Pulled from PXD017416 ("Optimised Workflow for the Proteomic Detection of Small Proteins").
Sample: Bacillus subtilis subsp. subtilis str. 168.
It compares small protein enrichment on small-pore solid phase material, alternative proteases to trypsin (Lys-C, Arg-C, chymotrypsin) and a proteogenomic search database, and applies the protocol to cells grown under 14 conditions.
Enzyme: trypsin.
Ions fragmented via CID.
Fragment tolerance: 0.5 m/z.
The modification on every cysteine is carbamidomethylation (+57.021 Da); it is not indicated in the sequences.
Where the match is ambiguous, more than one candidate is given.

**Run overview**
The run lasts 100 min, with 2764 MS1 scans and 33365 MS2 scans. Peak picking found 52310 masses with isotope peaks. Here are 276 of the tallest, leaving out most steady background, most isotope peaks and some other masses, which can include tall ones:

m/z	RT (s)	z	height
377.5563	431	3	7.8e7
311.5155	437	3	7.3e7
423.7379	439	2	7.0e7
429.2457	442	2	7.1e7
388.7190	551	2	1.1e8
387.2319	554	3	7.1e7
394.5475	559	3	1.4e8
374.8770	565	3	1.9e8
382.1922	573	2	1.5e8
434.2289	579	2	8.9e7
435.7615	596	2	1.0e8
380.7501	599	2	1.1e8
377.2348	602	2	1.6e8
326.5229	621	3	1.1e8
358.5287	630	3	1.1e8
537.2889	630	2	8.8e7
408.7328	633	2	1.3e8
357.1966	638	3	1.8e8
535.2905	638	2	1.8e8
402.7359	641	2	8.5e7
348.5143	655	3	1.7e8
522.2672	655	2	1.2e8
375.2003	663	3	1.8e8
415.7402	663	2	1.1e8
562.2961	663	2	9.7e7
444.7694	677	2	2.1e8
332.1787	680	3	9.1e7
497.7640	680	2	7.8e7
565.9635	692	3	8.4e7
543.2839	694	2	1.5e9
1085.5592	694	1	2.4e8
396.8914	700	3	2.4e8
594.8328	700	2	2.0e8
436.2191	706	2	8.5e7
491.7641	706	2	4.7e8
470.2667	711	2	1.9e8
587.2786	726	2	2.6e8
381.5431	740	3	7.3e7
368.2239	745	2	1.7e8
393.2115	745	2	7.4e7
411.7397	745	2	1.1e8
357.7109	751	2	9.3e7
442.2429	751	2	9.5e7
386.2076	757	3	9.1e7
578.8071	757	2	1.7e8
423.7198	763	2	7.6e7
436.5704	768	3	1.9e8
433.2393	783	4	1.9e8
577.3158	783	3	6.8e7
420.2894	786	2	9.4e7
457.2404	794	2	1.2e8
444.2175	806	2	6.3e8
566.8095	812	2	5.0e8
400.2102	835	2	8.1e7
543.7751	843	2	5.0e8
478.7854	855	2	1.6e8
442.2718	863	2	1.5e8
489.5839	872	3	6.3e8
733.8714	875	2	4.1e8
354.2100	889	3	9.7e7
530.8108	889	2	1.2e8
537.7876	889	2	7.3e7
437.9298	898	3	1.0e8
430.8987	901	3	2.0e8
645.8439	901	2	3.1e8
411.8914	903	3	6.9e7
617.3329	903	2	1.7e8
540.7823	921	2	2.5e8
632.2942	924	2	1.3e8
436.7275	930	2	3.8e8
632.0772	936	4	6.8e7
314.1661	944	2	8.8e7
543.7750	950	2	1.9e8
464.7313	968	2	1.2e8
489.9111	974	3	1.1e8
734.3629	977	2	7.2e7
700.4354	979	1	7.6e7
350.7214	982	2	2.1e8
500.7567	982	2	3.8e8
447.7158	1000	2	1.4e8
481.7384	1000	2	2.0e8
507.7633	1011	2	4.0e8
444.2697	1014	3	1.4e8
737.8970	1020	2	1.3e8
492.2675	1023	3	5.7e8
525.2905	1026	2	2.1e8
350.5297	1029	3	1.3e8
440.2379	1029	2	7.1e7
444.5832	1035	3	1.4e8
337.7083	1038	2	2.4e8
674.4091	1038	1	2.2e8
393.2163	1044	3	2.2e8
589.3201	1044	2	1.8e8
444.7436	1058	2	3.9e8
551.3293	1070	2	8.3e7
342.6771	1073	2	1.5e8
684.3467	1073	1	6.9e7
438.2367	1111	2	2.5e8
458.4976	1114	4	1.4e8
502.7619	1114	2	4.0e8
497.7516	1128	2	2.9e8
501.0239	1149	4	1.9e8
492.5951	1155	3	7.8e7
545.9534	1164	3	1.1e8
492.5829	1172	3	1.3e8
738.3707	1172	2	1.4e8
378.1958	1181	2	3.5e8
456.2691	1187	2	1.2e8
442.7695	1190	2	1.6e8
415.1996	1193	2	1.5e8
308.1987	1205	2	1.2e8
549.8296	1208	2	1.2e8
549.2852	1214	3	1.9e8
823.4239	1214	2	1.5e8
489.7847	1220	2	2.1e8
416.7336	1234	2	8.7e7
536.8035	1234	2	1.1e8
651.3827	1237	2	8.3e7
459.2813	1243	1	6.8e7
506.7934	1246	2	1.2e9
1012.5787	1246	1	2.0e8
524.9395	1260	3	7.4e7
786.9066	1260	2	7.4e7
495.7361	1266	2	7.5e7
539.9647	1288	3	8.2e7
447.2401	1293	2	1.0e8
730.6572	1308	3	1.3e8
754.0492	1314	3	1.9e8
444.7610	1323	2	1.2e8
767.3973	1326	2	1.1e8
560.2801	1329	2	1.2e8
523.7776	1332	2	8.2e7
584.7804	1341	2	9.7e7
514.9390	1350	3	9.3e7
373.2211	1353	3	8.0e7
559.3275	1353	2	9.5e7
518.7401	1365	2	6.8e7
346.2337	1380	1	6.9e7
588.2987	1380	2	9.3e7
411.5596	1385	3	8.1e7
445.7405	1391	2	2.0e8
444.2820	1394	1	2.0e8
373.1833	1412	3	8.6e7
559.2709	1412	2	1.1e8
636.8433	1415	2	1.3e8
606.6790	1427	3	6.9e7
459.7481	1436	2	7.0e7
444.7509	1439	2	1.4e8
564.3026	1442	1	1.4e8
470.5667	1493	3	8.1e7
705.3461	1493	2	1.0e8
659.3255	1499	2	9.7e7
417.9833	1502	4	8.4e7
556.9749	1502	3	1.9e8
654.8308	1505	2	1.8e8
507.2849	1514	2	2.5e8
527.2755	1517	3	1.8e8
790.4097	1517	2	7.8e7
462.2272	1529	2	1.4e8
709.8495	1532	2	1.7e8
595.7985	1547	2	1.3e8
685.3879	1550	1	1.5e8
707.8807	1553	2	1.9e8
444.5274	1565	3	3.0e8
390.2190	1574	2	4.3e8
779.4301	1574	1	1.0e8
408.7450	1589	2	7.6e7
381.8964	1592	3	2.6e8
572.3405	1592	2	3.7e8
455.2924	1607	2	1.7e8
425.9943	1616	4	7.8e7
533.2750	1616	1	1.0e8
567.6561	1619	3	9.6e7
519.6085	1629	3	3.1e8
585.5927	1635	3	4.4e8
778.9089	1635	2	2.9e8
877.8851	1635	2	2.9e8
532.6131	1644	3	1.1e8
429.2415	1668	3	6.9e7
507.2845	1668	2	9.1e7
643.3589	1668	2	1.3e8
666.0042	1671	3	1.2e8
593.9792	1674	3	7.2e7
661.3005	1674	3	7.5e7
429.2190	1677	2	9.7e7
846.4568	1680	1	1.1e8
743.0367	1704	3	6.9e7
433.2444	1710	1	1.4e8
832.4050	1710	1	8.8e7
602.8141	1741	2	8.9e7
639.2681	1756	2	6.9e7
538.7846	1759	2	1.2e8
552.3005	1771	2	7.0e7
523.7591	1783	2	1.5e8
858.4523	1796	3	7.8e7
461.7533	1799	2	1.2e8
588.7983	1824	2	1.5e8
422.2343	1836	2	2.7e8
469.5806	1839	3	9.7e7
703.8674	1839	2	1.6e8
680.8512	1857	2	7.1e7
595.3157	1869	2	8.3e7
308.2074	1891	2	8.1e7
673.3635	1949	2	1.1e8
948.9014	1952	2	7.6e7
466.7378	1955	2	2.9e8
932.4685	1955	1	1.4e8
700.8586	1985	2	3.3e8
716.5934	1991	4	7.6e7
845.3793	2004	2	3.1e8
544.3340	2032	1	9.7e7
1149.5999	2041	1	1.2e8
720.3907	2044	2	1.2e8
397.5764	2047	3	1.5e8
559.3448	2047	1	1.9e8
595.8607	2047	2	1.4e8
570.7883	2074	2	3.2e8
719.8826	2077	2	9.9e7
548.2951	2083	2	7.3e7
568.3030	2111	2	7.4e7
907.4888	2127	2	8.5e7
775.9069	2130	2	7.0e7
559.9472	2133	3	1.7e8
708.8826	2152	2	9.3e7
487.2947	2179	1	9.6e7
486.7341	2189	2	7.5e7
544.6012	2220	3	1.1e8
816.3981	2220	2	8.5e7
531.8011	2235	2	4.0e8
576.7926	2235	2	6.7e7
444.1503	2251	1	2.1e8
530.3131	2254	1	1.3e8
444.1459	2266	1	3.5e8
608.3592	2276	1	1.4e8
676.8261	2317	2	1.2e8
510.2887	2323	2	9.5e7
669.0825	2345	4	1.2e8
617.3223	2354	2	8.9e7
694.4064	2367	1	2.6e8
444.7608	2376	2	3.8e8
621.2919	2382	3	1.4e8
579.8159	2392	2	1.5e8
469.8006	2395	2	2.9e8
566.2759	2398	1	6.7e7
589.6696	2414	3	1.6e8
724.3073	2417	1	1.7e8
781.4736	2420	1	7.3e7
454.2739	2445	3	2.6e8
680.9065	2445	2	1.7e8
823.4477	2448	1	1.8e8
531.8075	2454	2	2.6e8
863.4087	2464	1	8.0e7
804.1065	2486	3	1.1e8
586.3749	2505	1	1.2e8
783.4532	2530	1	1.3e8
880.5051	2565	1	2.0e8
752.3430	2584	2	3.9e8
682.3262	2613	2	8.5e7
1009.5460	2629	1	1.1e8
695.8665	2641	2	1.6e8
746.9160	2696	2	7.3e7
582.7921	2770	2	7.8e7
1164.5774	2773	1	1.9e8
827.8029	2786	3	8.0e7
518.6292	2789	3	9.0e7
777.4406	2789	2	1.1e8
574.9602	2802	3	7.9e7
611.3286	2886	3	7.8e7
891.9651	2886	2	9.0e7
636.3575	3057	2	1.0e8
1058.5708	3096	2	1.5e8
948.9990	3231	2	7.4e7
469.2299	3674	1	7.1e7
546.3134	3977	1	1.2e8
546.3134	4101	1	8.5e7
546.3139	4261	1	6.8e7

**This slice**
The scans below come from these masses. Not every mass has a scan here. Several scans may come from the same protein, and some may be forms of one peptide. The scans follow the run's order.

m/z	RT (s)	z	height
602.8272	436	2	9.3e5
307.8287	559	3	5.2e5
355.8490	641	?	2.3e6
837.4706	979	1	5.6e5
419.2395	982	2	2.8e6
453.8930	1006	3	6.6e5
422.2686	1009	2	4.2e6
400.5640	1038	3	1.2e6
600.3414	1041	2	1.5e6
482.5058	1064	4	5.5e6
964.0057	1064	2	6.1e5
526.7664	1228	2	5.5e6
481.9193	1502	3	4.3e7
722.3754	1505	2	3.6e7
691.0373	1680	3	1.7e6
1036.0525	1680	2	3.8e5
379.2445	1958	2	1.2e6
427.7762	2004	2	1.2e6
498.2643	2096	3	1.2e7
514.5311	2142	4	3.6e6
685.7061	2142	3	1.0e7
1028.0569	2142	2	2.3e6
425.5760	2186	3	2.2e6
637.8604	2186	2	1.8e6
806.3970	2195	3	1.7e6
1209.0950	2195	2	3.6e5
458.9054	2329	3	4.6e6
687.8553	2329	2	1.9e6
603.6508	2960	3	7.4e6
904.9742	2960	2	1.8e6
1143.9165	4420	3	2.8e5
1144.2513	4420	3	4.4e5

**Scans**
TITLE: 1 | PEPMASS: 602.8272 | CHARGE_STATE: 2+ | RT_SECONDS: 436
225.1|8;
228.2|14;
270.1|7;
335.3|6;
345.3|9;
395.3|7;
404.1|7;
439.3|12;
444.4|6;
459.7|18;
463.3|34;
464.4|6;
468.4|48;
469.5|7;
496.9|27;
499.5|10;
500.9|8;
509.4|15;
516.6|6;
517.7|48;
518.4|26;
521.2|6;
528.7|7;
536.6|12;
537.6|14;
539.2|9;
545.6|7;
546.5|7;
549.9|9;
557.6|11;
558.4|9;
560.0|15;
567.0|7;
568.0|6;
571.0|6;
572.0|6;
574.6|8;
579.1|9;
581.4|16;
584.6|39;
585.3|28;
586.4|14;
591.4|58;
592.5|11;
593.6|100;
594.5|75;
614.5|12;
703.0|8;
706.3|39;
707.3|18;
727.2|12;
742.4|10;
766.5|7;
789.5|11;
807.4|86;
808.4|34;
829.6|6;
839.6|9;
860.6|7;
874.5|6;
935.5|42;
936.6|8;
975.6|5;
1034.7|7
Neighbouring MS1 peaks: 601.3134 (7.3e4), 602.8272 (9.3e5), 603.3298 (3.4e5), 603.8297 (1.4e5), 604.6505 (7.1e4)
Interpreted peaks:
335.3 → y2
463.3 → y3
591.4 → y4
706.3 → y5
807.4 → y6
935.5 → y7
468.4 → y7++
1034.7 → y8
517.7 → y8++
574.6 → y9++
270.1 → b3
499.5 → b5
614.5 → b6
742.4 → b7
789.5 → y6-H2O
593.6 → precursor-H2O++
464.4 → y3 isotope
592.5 → y4 isotope
707.3 → y5 isotope
808.4 → y6 isotope
936.6 → y7 isotope
Best hit: GIVKTDKQCR
Posterior probability: 0.99
From: Dihydrolipoyl dehydrogenase (pdhD, P21880)

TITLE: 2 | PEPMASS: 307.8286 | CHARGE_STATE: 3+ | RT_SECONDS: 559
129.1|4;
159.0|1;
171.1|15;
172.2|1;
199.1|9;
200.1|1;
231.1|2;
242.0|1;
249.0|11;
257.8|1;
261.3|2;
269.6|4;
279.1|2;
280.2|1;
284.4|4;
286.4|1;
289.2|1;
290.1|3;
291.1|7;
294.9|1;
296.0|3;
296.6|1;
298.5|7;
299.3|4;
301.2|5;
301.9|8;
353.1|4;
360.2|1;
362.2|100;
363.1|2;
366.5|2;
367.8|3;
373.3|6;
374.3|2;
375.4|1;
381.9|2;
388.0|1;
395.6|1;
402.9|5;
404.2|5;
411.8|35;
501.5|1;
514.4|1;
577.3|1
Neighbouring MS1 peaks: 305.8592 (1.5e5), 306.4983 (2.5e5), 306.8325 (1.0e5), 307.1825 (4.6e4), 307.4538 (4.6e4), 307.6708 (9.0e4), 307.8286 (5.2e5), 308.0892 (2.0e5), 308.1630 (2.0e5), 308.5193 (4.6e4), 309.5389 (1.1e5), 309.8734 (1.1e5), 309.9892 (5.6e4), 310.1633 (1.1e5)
Interpreted peaks:
261.3 → y4++
362.2 → y6++
411.8 → y7++
199.1 → b2
129.1 → y1-H2O
171.1 → a2
Best hit: VVSDKMDK
Posterior probability: 0.75
Runners-up: other [0.25]
From: Small ribosomal subunit protein uS17 (rpsQ, P12874), if the peptide is right

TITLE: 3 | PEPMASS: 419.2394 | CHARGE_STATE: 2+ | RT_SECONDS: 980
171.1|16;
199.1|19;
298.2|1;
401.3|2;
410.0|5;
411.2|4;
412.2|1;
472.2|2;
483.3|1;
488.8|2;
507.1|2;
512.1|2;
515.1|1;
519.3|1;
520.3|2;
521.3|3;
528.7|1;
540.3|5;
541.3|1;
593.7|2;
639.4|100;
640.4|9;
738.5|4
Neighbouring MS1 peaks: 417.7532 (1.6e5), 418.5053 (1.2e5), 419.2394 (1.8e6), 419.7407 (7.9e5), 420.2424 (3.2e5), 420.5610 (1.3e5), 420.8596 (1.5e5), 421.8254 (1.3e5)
Interpreted peaks:
540.3 → y4
639.4 → y5
738.5 → y6
199.1 → b2
171.1 → a2
541.3 → y4 isotope
640.4 → y5 isotope
Best hit: VVVETYK
Posterior probability: 0.99
From: Small ribosomal subunit protein uS17 (rpsQ, P12874)

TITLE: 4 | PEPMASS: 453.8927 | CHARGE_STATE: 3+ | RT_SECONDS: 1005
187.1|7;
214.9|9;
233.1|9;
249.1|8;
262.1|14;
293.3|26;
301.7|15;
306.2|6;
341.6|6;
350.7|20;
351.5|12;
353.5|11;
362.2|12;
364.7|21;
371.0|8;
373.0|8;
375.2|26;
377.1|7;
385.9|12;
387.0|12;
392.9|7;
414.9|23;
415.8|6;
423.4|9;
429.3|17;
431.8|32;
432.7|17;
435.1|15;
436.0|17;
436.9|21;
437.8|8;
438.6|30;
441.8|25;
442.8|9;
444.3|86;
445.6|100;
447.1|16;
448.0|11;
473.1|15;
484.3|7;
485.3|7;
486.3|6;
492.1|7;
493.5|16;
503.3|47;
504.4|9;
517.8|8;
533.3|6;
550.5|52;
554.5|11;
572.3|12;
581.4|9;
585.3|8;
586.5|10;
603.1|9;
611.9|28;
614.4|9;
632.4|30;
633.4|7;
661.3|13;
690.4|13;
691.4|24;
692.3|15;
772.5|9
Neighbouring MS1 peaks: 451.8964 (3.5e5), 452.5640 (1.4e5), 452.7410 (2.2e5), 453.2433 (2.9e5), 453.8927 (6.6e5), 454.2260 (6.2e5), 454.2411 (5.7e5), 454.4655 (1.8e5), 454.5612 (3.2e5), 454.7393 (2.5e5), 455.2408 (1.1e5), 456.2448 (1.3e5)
Interpreted peaks:
262.1 → y2
375.2 → y3
503.3 → y4
632.4 → y5
554.5 → y9++
611.9 → y10++
581.4 → b5
364.7 → b6++
429.3 → b7++
493.5 → b8++
492.1 → b4-H2O
484.3 → b8-H2O++
504.4 → y4 isotope
633.4 → y5 isotope
Best hit: HDKEAFEQLSR
Posterior probability: 0.99
From: UPF0302 protein YpiB (ypiB, P54390)

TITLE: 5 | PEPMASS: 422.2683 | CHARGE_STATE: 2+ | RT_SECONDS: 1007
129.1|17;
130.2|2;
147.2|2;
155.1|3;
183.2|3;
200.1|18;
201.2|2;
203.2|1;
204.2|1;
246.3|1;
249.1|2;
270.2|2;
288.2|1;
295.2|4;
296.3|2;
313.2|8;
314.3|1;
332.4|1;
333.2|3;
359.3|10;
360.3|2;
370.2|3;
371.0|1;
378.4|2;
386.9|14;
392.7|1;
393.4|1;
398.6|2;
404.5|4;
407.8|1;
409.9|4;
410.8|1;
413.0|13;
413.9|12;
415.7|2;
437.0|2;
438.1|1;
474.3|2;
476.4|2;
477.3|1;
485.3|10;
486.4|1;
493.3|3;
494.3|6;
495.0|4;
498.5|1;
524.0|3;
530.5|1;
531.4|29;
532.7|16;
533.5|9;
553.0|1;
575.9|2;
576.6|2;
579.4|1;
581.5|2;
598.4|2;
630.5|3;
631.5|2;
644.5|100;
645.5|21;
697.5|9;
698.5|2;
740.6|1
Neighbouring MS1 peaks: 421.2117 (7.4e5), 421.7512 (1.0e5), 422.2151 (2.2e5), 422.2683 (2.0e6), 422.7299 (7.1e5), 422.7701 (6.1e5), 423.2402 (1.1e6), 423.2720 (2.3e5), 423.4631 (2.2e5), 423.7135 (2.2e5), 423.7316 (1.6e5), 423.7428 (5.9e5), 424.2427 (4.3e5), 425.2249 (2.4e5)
Interpreted peaks:
147.2 → y1
359.3 → y3
531.4 → y5
644.5 → y6
386.9 → y7++
200.1 → b2
313.2 → b3
370.2 → b4
485.3 → b5
598.4 → b6
697.5 → b7
129.1 → y1-H2O
183.2 → b2-NH3
295.2 → b3-H2O
360.3 → y3 isotope
486.4 → b5 isotope
645.5 → y6 isotope
698.5 → b7 isotope
Best hit: AKIGDIVK
Posterior probability: 0.99
From: Small ribosomal subunit protein uS17 (rpsQ, P12874)

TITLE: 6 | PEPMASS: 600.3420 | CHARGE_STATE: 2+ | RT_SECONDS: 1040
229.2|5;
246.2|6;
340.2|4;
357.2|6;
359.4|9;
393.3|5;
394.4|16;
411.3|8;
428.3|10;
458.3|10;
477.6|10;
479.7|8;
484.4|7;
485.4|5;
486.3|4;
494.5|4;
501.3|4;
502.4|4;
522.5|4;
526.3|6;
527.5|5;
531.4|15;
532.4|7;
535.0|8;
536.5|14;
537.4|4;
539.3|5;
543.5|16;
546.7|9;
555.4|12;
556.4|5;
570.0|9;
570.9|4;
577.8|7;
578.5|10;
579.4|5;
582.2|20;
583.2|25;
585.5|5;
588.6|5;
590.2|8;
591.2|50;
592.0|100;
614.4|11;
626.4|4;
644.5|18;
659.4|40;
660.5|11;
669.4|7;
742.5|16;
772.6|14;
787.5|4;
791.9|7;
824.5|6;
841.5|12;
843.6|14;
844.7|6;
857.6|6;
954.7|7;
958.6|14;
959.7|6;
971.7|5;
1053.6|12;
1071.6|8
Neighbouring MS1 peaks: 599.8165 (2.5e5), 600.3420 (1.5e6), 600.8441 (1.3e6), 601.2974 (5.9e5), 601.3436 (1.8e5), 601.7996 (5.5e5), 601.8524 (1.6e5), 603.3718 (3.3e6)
Relative to scan 5, the neutral mass is about 356.15 Da heavier. The peaks in common include scan 5's y3, y5 and y6. Shifted by that mass: that scan's b3 to 669.4 (b6 here), b5 to 841.5 (b8 here), b7 to 1053.6 (b10 here).
Interpreted peaks:
246.2 → y2
359.4 → y3
531.4 → y5
644.5 → y6
772.6 → y7
843.6 → y8
971.7 → y9
543.5 → y10++
229.2 → b2
357.2 → b3
428.3 → b4
669.4 → b6
841.5 → b8
1053.6 → b10
340.2 → b3-NH3
411.3 → b4-NH3
539.3 → b5-NH3
824.5 → b8-NH3
591.2 → precursor-H2O++
532.4 → y5 isotope
844.7 → y8 isotope
Best hit: NNQAKIGDIVK
Posterior probability: 0.99
From: Small ribosomal subunit protein uS17 (rpsQ, P12874)

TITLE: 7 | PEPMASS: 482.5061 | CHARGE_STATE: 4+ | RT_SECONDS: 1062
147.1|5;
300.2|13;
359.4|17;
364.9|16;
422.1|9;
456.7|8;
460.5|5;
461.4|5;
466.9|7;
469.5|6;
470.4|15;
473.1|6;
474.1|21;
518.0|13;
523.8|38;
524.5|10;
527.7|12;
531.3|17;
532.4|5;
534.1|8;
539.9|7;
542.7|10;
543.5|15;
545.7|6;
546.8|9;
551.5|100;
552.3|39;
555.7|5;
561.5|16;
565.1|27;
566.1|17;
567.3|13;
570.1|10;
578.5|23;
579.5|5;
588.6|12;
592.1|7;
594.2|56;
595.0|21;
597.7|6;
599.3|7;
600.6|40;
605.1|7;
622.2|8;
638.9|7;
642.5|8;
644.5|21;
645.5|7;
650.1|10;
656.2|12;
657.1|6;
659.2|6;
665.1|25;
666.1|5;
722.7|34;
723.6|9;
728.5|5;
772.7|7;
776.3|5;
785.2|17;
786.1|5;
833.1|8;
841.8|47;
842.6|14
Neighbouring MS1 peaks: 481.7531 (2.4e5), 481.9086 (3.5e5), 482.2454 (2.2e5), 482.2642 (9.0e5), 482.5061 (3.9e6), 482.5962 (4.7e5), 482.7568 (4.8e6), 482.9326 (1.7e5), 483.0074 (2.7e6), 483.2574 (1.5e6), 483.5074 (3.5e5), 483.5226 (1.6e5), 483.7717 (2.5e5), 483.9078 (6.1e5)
Compared with scan 6, the neutral mass is about 727.33 Da heavier. Recurring here: scan 6's y3, y5, y6, y7 and y10++.
Interpreted peaks:
147.1 → y1
359.4 → y3
531.3 → y5
644.5 → y6
772.7 → y7
543.5 → y10++
600.6 → y11++
665.1 → y12++
722.7 → y13++
551.5 → y15+++
594.2 → y16+++
599.3 → b5
300.2 → b5++
728.5 → b6
364.9 → b6++
542.7 → b9++
578.5 → b10++
642.5 → b11++
785.2 → b14++
523.8 → b14+++
841.8 → b15++
532.4 → y5 isotope
645.5 → y6 isotope
Best hit: FKAHDENNQAKIGDIVK
Posterior probability: 0.99
From: Small ribosomal subunit protein uS17 (rpsQ, P12874)

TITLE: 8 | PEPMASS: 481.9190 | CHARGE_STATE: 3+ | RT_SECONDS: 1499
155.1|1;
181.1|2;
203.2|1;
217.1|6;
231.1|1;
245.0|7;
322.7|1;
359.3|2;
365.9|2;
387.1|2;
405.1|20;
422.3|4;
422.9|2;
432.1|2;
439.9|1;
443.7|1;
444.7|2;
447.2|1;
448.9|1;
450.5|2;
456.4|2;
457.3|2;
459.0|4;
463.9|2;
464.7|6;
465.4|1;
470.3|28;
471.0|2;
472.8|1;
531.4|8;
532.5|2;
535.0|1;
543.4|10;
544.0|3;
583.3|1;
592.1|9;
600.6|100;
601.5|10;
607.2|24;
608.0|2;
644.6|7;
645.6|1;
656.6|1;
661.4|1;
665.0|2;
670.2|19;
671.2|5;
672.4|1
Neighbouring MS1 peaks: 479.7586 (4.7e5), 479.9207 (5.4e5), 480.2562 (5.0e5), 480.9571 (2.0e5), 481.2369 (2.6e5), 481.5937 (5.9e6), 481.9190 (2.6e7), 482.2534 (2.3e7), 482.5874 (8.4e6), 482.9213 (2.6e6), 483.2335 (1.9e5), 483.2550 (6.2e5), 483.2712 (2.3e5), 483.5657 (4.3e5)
Compared with scan 7, the neutral mass is about 483.26 Da lighter. The peaks in common include that scan's y5, y6 and y11++. Moved by the same mass: that scan's b6 to 245.0 (b2 here).
Interpreted peaks:
531.4 → y5
644.6 → y6
387.1 → y7++
422.3 → y8++
600.6 → y11++
245.0 → b2
217.1 → a2
543.4 → b10++ or y10++
532.5 → y5 isotope
645.6 → y6 isotope
Best hit: DENNQAKIGDIVK
Posterior probability: 0.99
From: Small ribosomal subunit protein uS17 (rpsQ, P12874)

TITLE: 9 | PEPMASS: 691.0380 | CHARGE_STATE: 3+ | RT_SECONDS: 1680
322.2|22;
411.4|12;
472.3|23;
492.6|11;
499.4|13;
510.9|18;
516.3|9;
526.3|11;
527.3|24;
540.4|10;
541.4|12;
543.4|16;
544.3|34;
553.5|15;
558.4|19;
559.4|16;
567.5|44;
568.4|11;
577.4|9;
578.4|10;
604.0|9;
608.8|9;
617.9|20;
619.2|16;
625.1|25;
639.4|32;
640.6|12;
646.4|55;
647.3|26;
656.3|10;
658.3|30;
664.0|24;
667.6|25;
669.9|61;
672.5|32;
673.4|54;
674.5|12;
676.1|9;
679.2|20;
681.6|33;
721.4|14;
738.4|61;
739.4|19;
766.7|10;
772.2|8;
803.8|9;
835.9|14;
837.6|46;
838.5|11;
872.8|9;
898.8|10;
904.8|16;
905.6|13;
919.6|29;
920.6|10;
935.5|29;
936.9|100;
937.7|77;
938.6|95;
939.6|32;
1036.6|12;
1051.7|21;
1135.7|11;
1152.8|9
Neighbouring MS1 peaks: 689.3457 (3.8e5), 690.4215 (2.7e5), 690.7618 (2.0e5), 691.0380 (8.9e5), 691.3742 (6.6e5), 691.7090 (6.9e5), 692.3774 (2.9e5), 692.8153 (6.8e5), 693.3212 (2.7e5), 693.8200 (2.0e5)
Compared with scan 3, the neutral mass is about 1233.63 Da heavier. Recurring here: scan 3's y4, y5 and y6.
Interpreted peaks:
411.4 → y3
540.4 → y4
639.4 → y5
738.4 → y6
837.6 → y7
938.6 → y8
1051.7 → y9
526.3 → y9++
1152.8 → y10
772.2 → y13++
936.9 → y16++
919.6 → b8
510.9 → b9++
567.5 → b10++
617.9 → b11++
667.6 → b12++
766.7 → b14++
721.4 → y6-NH3
1135.7 → y10-NH3
739.4 → y6 isotope
838.5 → y7 isotope
939.6 → y8 isotope
Best hit: VVSDKM[+15.9949]DKTITVVVETYK
Posterior probability: 0.99
From: Small ribosomal subunit protein uS17 (rpsQ, P12874)

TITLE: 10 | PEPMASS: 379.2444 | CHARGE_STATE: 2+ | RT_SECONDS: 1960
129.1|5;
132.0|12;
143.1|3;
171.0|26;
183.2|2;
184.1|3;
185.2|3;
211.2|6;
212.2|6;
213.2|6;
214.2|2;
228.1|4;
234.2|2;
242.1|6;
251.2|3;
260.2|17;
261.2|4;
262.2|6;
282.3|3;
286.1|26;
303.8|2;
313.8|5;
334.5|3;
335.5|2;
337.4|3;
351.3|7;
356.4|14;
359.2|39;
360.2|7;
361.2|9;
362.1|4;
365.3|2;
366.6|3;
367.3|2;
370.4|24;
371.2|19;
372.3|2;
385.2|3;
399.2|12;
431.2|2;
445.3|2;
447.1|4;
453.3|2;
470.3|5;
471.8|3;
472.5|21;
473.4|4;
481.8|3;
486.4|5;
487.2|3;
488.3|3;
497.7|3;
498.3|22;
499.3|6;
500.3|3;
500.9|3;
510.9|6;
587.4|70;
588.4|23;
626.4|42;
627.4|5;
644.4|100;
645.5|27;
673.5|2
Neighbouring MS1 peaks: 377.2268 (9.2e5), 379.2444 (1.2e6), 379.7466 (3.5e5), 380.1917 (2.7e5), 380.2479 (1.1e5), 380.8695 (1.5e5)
Interpreted peaks:
132.0 → y1
260.2 → y2
359.2 → y3
472.5 → y4
587.4 → y5
644.4 → y6
171.0 → b2
286.1 → b3
399.2 → b4
498.3 → b5
626.4 → b6
143.1 → a2
370.4 → precursor-H2O++
360.2 → y3 isotope
473.4 → y4 isotope
499.3 → b5 isotope
588.4 → y5 isotope
645.5 → y6 isotope
Best hit: IGDIVKI
Posterior probability: 0.99
From: Small ribosomal subunit protein uS17 (rpsQ, P12874)

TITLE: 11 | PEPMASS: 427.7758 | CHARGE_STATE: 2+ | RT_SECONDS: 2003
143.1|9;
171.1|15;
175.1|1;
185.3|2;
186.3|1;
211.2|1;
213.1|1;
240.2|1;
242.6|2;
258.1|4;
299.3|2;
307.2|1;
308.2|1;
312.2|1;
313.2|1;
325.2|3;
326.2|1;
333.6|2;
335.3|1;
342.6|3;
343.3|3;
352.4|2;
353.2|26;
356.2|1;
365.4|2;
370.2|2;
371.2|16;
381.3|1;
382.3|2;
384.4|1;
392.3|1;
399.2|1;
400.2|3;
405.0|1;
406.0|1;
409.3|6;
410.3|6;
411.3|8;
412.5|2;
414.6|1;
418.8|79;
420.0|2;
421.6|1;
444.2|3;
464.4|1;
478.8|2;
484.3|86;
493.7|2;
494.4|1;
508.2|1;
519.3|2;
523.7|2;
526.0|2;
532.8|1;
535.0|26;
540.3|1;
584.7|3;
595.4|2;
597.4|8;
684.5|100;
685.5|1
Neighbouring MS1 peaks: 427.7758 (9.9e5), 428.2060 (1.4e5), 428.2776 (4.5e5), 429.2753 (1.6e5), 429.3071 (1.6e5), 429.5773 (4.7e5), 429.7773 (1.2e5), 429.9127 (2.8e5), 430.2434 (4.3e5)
Interpreted peaks:
484.3 → y4
597.4 → y5
299.3 → y5++
684.5 → y6
171.1 → b2
258.1 → b3
371.2 → b4
353.2 → b4-H2O
143.1 → a2
418.8 → precursor-H2O++
685.5 → y6 isotope
Best hit: AVSIPVLR
Posterior probability: 0.99
From: Indole-3-glycerol phosphate synthase (trpC, P03964)

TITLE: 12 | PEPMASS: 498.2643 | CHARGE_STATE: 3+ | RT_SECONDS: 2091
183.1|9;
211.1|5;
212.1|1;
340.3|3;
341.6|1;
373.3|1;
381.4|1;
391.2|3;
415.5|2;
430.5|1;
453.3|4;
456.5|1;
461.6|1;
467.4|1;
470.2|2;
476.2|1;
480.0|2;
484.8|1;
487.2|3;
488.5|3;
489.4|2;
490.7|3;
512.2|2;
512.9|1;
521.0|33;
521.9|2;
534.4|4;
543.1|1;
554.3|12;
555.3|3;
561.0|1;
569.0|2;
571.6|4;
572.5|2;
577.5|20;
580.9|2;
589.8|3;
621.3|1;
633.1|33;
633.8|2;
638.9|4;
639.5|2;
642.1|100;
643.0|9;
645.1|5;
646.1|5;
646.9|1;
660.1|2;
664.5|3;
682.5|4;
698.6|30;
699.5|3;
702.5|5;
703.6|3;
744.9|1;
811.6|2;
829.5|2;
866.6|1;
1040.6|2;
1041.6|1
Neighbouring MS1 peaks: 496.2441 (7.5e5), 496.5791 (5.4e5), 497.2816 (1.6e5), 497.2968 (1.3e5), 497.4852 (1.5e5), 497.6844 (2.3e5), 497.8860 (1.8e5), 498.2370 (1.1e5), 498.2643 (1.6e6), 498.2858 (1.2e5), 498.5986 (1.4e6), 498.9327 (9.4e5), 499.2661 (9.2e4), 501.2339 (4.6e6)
Interpreted peaks:
391.2 → y3
554.3 → y4
682.5 → y5
1040.6 → y8
521.0 → y8++
577.5 → y9++
642.1 → y10++
698.6 → y11++
211.1 → b2
340.3 → b3
453.3 → b4
664.5 → b6
633.1 → y10-H2O++
183.1 → a2
555.3 → y4 isotope
1041.6 → y8 isotope
Best hit: PIELPNFKYSER
Posterior probability: 0.99
From: Dihydrolipoyl dehydrogenase (pdhD, P21880)

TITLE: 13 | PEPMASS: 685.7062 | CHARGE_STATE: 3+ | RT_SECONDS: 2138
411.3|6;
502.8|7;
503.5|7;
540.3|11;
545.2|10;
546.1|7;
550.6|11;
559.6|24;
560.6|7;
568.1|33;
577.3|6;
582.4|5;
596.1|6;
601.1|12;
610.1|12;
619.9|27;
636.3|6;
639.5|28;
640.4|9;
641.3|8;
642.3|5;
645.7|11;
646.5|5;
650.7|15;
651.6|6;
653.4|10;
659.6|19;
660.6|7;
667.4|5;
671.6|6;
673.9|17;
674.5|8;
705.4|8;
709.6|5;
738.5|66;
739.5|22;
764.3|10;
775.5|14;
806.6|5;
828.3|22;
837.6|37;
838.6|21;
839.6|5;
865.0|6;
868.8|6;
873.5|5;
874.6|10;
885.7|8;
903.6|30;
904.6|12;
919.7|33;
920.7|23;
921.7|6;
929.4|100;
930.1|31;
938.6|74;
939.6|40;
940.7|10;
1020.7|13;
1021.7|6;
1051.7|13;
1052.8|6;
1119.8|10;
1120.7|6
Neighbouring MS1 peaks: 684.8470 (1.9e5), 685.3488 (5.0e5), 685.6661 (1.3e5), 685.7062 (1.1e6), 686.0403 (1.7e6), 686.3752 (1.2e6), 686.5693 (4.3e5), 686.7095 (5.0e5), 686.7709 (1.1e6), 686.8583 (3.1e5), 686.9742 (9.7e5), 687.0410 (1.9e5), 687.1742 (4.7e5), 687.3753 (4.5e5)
Relative to scan 9, this peptide measures about 16.00 Da lighter. Shared peaks include scan 9's y3, y4, y5, y6, y7, y8 and y9. Shifted by that mass, divided by the ion's charge: scan 9's b8 to 903.6, b9++ to 502.8, b10++ to 559.6, b11++ to 610.1, b12++ to 659.6.
Interpreted peaks:
411.3 → y3
540.3 → y4
639.5 → y5
738.5 → y6
837.6 → y7
938.6 → y8
1051.7 → y9
764.3 → y13++
828.3 → y14++
929.4 → y16++
619.9 → y16+++
775.5 → b7
903.6 → b8
502.8 → b9++
559.6 → b10++
610.1 → b11++
659.6 → b12++
873.5 → b16++
568.1 → y10-H2O++
550.6 → b10-H2O++
601.1 → b11-H2O++
640.4 → y5 isotope
739.5 → y6 isotope
838.6 → y7 isotope
904.6 → b8 isotope
939.6 → y8 isotope
1052.8 → y9 isotope
Best hit: VVSDKMDKTITVVVETYK
Posterior probability: 0.99
From: Small ribosomal subunit protein uS17 (rpsQ, P12874)

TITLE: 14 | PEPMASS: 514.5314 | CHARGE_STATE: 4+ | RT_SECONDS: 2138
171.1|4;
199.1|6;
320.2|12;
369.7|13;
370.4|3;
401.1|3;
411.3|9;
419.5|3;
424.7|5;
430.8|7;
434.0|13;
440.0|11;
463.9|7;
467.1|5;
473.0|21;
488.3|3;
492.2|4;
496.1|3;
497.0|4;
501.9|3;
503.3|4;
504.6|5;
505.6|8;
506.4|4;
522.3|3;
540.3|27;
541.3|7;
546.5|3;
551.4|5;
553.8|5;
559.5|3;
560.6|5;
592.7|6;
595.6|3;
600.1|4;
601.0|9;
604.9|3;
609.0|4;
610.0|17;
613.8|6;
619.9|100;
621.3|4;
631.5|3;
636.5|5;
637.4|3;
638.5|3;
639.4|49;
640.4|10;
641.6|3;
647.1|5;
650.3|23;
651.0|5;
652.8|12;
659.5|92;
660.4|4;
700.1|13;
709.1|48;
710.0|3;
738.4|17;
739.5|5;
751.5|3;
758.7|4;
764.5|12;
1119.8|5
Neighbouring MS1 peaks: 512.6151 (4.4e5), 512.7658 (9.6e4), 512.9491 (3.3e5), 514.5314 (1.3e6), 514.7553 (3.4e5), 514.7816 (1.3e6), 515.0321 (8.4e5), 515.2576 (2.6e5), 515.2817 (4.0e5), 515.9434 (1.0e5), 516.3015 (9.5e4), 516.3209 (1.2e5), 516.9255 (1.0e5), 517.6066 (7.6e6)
Same neutral mass as scan 13, in a different charge state and at about the same time. Recurring here: that scan's b10++, b11++, b12++, y3, y4, y5, y6 and y16+++.
Interpreted peaks:
411.3 → y3
540.3 → y4
639.4 → y5
320.2 → y5++
738.4 → y6
369.7 → y6++
619.9 → y16+++
652.8 → y17+++
199.1 → b2
559.5 → b10++
610.0 → b11++
659.5 → b12++
440.0 → b12+++
709.1 → b13++
473.0 → b13+++
758.7 → b14++
522.3 → y4-H2O
601.0 → b11-H2O++
650.3 → b12-H2O++
700.1 → b13-H2O++
171.1 → a2
541.3 → y4 isotope
640.4 → y5 isotope
739.5 → y6 isotope
Best hit: VVSDKMDKTITVVVETYK
Posterior probability: 0.99
From: Small ribosomal subunit protein uS17 (rpsQ, P12874)

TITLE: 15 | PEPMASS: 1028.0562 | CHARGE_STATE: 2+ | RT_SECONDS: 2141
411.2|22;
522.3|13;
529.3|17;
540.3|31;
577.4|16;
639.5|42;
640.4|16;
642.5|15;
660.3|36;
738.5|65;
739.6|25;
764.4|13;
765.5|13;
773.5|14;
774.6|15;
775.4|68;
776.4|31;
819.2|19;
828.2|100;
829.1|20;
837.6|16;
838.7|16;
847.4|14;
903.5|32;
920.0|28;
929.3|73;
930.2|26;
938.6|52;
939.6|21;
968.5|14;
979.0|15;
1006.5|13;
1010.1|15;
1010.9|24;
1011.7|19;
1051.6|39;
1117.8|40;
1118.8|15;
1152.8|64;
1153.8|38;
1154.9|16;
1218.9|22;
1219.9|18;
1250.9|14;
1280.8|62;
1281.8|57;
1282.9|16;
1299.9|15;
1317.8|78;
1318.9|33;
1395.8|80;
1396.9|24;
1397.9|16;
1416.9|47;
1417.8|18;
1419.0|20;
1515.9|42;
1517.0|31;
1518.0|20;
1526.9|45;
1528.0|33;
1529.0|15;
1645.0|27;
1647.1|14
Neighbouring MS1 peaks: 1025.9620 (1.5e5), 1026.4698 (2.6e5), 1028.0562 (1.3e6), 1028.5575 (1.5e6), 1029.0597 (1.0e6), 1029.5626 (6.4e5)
Same neutral mass as scan 13, in a different charge state and at about the same time. Shared peaks include scan 13's y4, y5, y6, y7, y8, y9, y14++ and y16++.
Interpreted peaks:
411.2 → y3
540.3 → y4
639.5 → y5
738.5 → y6
837.6 → y7
938.6 → y8
1051.6 → y9
1152.8 → y10
1280.8 → y11
1395.8 → y12
1526.9 → y13
828.2 → y14++
929.3 → y16++
529.3 → b5
660.3 → b6
775.4 → b7
903.5 → b8
1117.8 → b10
1317.8 → b12
1416.9 → b13
1515.9 → b14
1645.0 → b15
522.3 → y4-H2O
819.2 → y14-H2O++
642.5 → b6-H2O
640.4 → y5 isotope
739.6 → y6 isotope
776.4 → b7 isotope
939.6 → y8 isotope
1118.8 → b10 isotope
1153.8 → y10 isotope
1281.8 → y11 isotope
1318.9 → b12 isotope
1396.9 → y12 isotope
1417.8 → b13 isotope
1517.0 → b14 isotope
1528.0 → y13 isotope
Best hit: VVSDKMDKTITVVVETYK
Posterior probability: 0.99
From: Small ribosomal subunit protein uS17 (rpsQ, P12874)

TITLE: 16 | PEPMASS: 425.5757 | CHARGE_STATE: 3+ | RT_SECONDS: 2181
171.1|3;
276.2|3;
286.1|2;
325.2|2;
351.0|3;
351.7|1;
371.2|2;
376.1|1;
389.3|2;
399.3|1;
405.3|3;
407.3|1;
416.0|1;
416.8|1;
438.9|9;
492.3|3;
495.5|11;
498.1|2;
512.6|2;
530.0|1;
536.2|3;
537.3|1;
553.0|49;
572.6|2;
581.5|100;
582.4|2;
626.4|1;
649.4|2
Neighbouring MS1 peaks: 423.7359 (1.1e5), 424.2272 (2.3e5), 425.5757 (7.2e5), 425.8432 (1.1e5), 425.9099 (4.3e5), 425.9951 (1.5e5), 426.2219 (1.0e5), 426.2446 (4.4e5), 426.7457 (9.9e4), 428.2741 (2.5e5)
Compared with scan 10, this peptide measures about 517.23 Da heavier. The peaks in common include that scan's b2, b3 and b5. Shifted by that mass: scan 10's y1 to 649.4 (y5 here).
Interpreted peaks:
276.2 → y2
405.3 → y3
536.2 → y4
649.4 → y5
438.9 → y7++
495.5 → y8++
553.0 → y9++
581.5 → y10++
171.1 → b2
286.1 → b3
498.1 → b5
537.3 → y4 isotope
Best hit: IGDIVKIMETR
Posterior probability: 0.99
From: Small ribosomal subunit protein uS17 (rpsQ, P12874)

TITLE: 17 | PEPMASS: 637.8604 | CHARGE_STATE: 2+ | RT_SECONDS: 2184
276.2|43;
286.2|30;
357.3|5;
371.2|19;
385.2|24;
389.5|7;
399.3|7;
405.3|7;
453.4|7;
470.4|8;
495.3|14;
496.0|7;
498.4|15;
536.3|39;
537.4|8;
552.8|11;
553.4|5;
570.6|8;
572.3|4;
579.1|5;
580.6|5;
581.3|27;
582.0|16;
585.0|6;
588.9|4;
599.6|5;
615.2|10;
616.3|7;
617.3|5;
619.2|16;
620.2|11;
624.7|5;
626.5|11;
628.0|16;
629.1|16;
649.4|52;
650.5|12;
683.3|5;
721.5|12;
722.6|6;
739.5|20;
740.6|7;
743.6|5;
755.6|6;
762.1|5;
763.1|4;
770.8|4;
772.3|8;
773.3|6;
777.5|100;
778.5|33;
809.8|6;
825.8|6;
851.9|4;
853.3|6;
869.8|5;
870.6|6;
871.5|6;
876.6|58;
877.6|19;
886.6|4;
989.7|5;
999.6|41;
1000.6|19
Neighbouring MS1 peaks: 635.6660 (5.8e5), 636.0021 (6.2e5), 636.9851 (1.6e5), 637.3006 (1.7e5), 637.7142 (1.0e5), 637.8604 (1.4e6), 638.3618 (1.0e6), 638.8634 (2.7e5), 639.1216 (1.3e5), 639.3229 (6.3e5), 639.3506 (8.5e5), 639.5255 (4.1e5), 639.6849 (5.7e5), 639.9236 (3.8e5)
The same neutral mass as scan 16, at another charge and at about the same time. Shared peaks include that scan's b5, y2, y3, y4, y5, y8++, y9++ and y10++.
Interpreted peaks:
276.2 → y2
405.3 → y3
536.3 → y4
649.4 → y5
777.5 → y6
876.6 → y7
989.7 → y8
495.3 → y8++
552.8 → y9++
581.3 → y10++
286.2 → b3
399.3 → b4
498.4 → b5
626.5 → b6
739.5 → b7
870.6 → b8
999.6 → b9
721.5 → b7-H2O
371.2 → a4
470.4 → a5
537.4 → y4 isotope
650.5 → y5 isotope
740.6 → b7 isotope
778.5 → y6 isotope
877.6 → y7 isotope
1000.6 → b9 isotope
Best hit: IGDIVKIMETR
Posterior probability: 0.99
From: Small ribosomal subunit protein uS17 (rpsQ, P12874)

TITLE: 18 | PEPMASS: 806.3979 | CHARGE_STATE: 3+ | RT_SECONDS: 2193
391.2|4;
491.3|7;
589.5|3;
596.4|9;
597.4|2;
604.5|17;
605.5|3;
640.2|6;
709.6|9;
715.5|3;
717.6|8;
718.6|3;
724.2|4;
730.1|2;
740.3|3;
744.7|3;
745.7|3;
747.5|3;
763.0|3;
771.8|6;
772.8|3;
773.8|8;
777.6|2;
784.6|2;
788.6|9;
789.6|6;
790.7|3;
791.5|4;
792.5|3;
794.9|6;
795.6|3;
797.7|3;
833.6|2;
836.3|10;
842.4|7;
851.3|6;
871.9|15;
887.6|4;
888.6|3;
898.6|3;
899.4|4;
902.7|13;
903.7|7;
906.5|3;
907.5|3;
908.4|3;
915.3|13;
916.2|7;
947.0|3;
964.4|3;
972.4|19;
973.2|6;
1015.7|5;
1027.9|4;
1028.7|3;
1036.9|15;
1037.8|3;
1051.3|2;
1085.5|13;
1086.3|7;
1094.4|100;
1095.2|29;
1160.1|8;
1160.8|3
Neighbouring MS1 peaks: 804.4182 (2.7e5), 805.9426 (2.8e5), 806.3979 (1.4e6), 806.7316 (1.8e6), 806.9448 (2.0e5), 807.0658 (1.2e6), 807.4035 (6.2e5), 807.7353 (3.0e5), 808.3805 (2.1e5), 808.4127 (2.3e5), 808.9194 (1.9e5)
Interpreted peaks:
491.3 → y5
604.5 → y6
717.6 → y7
788.6 → y8
902.7 → y9
836.3 → y15++
871.9 → y16++
915.3 → y17++
972.4 → y18++
1036.9 → y19++
1094.4 → y20++
747.5 → b7
907.5 → b16++
605.5 → y6 isotope
718.6 → y7 isotope
903.7 → y9 isotope
Best hit: VMDENSAQTYTFKNAIIATGSR
Posterior probability: 0.99
From: Dihydrolipoyl dehydrogenase (pdhD, P21880)

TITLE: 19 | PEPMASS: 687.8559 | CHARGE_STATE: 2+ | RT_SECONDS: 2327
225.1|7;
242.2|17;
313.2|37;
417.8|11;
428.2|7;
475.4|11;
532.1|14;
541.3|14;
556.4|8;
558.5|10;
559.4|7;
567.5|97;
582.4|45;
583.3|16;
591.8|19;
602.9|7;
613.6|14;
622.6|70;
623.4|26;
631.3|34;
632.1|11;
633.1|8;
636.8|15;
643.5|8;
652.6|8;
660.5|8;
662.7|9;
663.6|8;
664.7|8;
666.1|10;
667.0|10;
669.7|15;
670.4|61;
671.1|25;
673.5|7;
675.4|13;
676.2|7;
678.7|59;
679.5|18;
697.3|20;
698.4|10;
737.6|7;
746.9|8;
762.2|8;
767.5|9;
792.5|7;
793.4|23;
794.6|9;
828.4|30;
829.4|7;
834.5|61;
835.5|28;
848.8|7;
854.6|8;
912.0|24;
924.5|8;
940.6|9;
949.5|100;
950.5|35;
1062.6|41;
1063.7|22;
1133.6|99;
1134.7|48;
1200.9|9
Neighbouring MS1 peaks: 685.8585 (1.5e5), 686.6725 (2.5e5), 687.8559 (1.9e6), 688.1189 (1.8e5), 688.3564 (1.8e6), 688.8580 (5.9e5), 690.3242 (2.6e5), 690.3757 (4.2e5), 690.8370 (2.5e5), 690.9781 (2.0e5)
Interpreted peaks:
582.4 → y4
697.3 → y5
834.5 → y6
417.8 → y6++
949.5 → y7
475.4 → y7++
1062.6 → y8
532.1 → y8++
1133.6 → y9
567.5 → y9++
631.3 → y10++
242.2 → b2
313.2 → b3
541.3 → b5
793.4 → b7
940.6 → b8
225.1 → b2-NH3
678.7 → precursor-H2O++
583.3 → y4 isotope
698.4 → y5 isotope
794.6 → b7 isotope
835.5 → y6 isotope
950.5 → y7 isotope
1063.7 → y8 isotope
1134.7 → y9 isotope
Best hit: IQAIDHDFFLR
Posterior probability: 0.85
Runners-up: LQAIDHDFFIR [0.05]; IQAIDHDFFIR [0.05]
Mass alone cannot separate the I and L versions.
From: Uncharacterized N-acetyltransferase YvbK (yvbK, O32248)

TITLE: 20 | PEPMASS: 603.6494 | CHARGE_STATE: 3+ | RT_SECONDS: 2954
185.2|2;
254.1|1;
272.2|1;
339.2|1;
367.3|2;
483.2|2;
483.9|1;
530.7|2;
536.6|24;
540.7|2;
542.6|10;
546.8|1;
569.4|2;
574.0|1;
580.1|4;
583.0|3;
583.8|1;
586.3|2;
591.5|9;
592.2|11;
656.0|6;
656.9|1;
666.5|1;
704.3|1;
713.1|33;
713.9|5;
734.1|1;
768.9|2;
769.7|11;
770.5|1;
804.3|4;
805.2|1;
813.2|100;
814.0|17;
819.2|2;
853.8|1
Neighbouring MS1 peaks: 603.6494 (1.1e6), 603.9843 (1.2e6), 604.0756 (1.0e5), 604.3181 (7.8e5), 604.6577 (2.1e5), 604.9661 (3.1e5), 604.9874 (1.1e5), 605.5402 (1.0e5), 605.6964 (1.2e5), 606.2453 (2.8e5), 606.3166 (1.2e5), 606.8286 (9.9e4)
Interpreted peaks:
483.2 → y8++
591.5 → y10++
656.0 → y11++
713.1 → y12++
769.7 → y13++
813.2 → y14++
542.6 → y14+++
580.1 → y15+++
536.6 → y14-H2O+++
367.3 → b4-H2O
Best hit: ALSLNETDGFMKLITR
Posterior probability: 0.90
From: Dihydrolipoyl dehydrogenase (pdhD, P21880)

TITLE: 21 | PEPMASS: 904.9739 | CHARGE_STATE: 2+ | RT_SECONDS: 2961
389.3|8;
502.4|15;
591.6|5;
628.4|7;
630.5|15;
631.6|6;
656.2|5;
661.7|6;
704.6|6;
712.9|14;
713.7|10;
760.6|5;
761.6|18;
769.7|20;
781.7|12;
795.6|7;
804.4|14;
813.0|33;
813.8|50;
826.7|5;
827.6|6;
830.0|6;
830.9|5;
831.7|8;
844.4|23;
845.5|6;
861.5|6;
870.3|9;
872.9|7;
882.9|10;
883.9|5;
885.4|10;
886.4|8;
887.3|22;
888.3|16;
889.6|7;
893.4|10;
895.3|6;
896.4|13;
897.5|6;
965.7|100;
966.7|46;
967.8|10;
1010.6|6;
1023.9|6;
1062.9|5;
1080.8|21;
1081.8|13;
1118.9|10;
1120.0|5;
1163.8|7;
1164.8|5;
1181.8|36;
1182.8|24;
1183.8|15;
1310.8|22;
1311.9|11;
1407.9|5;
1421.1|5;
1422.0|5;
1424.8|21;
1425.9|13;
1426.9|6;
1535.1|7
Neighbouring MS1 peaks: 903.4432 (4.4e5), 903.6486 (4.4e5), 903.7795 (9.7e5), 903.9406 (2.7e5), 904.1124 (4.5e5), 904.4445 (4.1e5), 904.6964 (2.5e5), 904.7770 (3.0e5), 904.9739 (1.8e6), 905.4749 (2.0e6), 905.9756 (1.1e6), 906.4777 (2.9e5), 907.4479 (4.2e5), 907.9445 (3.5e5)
Same neutral mass as scan 20, at another charge and at about the same time. The peaks in common include scan 20's y10++, y11++, y12++, y13++ and y14++.
Interpreted peaks:
389.3 → y3
502.4 → y4
630.5 → y5
761.6 → y6
965.7 → y8
1080.8 → y9
1181.8 → y10
591.6 → y10++
1310.8 → y11
656.2 → y11++
1424.8 → y12
712.9 → y12++
769.7 → y13++
813.0 → y14++
628.4 → b6
844.4 → b8
1163.8 → y10-H2O
1407.9 → y12-NH3
826.7 → b8-H2O
827.6 → b8-NH3
896.4 → precursor-H2O++
631.6 → y5 isotope
845.5 → b8 isotope
966.7 → y8 isotope
1081.8 → y9 isotope
1182.8 → y10 isotope
1311.9 → y11 isotope
1425.9 → y12 isotope
Best hit: ALSLNETDGFMKLITR
Posterior probability: 0.99
From: Dihydrolipoyl dehydrogenase (pdhD, P21880)

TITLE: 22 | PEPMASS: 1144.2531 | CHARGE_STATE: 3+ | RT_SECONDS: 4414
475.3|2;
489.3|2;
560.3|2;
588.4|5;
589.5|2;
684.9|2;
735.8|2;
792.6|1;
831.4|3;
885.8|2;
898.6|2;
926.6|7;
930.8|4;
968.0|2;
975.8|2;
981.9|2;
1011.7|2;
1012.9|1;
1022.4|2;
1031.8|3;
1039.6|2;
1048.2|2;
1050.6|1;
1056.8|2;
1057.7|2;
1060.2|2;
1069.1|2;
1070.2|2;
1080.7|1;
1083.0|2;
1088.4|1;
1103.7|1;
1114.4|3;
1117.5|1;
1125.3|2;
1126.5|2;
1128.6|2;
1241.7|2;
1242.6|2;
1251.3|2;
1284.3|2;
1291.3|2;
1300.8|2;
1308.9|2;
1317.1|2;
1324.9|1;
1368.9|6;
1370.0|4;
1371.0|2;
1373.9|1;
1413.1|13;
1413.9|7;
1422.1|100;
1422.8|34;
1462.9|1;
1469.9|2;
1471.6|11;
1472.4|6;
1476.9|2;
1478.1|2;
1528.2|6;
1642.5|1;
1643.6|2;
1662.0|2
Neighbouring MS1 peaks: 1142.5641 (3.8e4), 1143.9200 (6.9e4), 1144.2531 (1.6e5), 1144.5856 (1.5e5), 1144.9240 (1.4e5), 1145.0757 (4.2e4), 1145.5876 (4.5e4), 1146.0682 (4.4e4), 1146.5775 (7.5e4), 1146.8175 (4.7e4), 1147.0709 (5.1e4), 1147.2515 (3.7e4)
Interpreted peaks:
930.8 → y8
1368.9 → y12
1469.9 → y13
1471.6 → y25++
588.4 → b5
1251.3 → b21++
1300.8 → b22++
1422.1 → b24++
926.6 → y16-H2O++
1413.1 → b24-H2O++
1370.0 → y12 isotope
Best hit: FDILVPITEFDRDVWN[+0.9840]TPNNIVNQLSELK
Posterior probability: 0.65
Runners-up: other [0.35]
From: D-alanyl carrier protein (dltC, P39579), if the peptide is right

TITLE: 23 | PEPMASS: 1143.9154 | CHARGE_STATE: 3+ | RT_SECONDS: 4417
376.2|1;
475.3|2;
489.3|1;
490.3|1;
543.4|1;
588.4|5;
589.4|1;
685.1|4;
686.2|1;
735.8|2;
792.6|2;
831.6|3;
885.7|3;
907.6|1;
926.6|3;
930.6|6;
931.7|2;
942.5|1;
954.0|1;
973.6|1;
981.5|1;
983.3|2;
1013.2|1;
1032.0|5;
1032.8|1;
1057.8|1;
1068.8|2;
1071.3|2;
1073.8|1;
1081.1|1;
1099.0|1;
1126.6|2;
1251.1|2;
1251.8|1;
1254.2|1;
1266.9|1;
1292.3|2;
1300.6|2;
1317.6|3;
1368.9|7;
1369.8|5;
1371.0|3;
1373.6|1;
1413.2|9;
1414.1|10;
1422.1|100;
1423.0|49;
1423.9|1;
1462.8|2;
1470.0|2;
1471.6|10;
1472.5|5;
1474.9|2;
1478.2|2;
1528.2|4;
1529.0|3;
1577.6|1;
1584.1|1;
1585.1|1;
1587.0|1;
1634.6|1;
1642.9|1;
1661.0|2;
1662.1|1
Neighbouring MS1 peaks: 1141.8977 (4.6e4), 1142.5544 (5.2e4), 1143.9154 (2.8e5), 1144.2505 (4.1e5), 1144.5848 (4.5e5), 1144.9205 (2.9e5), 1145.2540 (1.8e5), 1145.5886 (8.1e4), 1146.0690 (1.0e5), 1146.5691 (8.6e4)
Interpreted peaks:
831.6 → y7
930.6 → y8
1368.9 → y12
685.1 → y12++
735.8 → y13++
885.7 → y15++
1422.1 → y24++
1471.6 → y25++
1528.2 → y26++
588.4 → b5
1661.0 → b14
1032.0 → b17++
1251.1 → b21++
931.7 → y8 isotope
1369.8 → y12 isotope
1662.1 → b14 isotope
Best hit: FDILVPITEFDRDVWNTPNNIVNQLSELK
Posterior probability: 0.90
From: D-alanyl carrier protein (dltC, P39579)

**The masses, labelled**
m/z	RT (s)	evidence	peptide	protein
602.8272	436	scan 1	GIVKTDKQCR	pdhD
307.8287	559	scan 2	VVSDKMDK (uncertain)	rpsQ, if the peptide is right
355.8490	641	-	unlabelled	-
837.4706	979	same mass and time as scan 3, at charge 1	VVVETYK	rpsQ
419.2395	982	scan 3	VVVETYK	rpsQ
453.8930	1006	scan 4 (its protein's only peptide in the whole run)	HDKEAFEQLSR	ypiB (rests on one peptide)
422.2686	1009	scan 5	AKIGDIVK	rpsQ
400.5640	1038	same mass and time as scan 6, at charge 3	NNQAKIGDIVK	rpsQ
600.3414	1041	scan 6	NNQAKIGDIVK	rpsQ
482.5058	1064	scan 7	FKAHDENNQAKIGDIVK	rpsQ
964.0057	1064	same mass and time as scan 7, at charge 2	FKAHDENNQAKIGDIVK	rpsQ
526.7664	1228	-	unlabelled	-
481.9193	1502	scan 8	DENNQAKIGDIVK	rpsQ
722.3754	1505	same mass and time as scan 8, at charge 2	DENNQAKIGDIVK	rpsQ
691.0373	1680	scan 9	VVSDKM[+15.9949]DKTITVVVETYK	rpsQ
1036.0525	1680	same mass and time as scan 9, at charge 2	VVSDKM[+15.9949]DKTITVVVETYK	rpsQ
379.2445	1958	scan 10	IGDIVKI	rpsQ
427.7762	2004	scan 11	AVSIPVLR	trpC
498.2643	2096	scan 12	PIELPNFKYSER	pdhD
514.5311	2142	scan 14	VVSDKMDKTITVVVETYK	rpsQ
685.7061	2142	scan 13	VVSDKMDKTITVVVETYK	rpsQ
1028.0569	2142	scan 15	VVSDKMDKTITVVVETYK	rpsQ
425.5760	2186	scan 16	IGDIVKIMETR	rpsQ
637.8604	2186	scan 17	IGDIVKIMETR	rpsQ
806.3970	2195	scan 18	VMDENSAQTYTFKNAIIATGSR	pdhD
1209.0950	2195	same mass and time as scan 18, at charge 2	VMDENSAQTYTFKNAIIATGSR	pdhD
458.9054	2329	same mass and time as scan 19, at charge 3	IQAIDHDFFLR	yvbK
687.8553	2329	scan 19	IQAIDHDFFLR	yvbK
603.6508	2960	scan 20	ALSLNETDGFMKLITR	pdhD
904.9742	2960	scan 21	ALSLNETDGFMKLITR	pdhD
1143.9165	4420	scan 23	FDILVPITEFDRDVWNTPNNIVNQLSELK	dltC
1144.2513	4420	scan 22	FDILVPITEFDRDVWN[+0.9840]TPNNIVNQLSELK (uncertain)	dltC, if the peptide is right

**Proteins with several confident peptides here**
- Scans 1, 12, 18, 20 and 21: 4 peptides of Dihydrolipoyl dehydrogenase (pdhD, P21880). These scans cover residues 129-162, 295-304 and 389-404 of its 470 residues.
- Scans 3, 5, 6, 7, 8, 9, 10, 13, 14, 15, 16 and 17: 8 peptides of Small ribosomal subunit protein uS17 (rpsQ, P12874). These scans cover residues 14-31 and 46-67 of its 87 residues. Scan 2 may belong here too.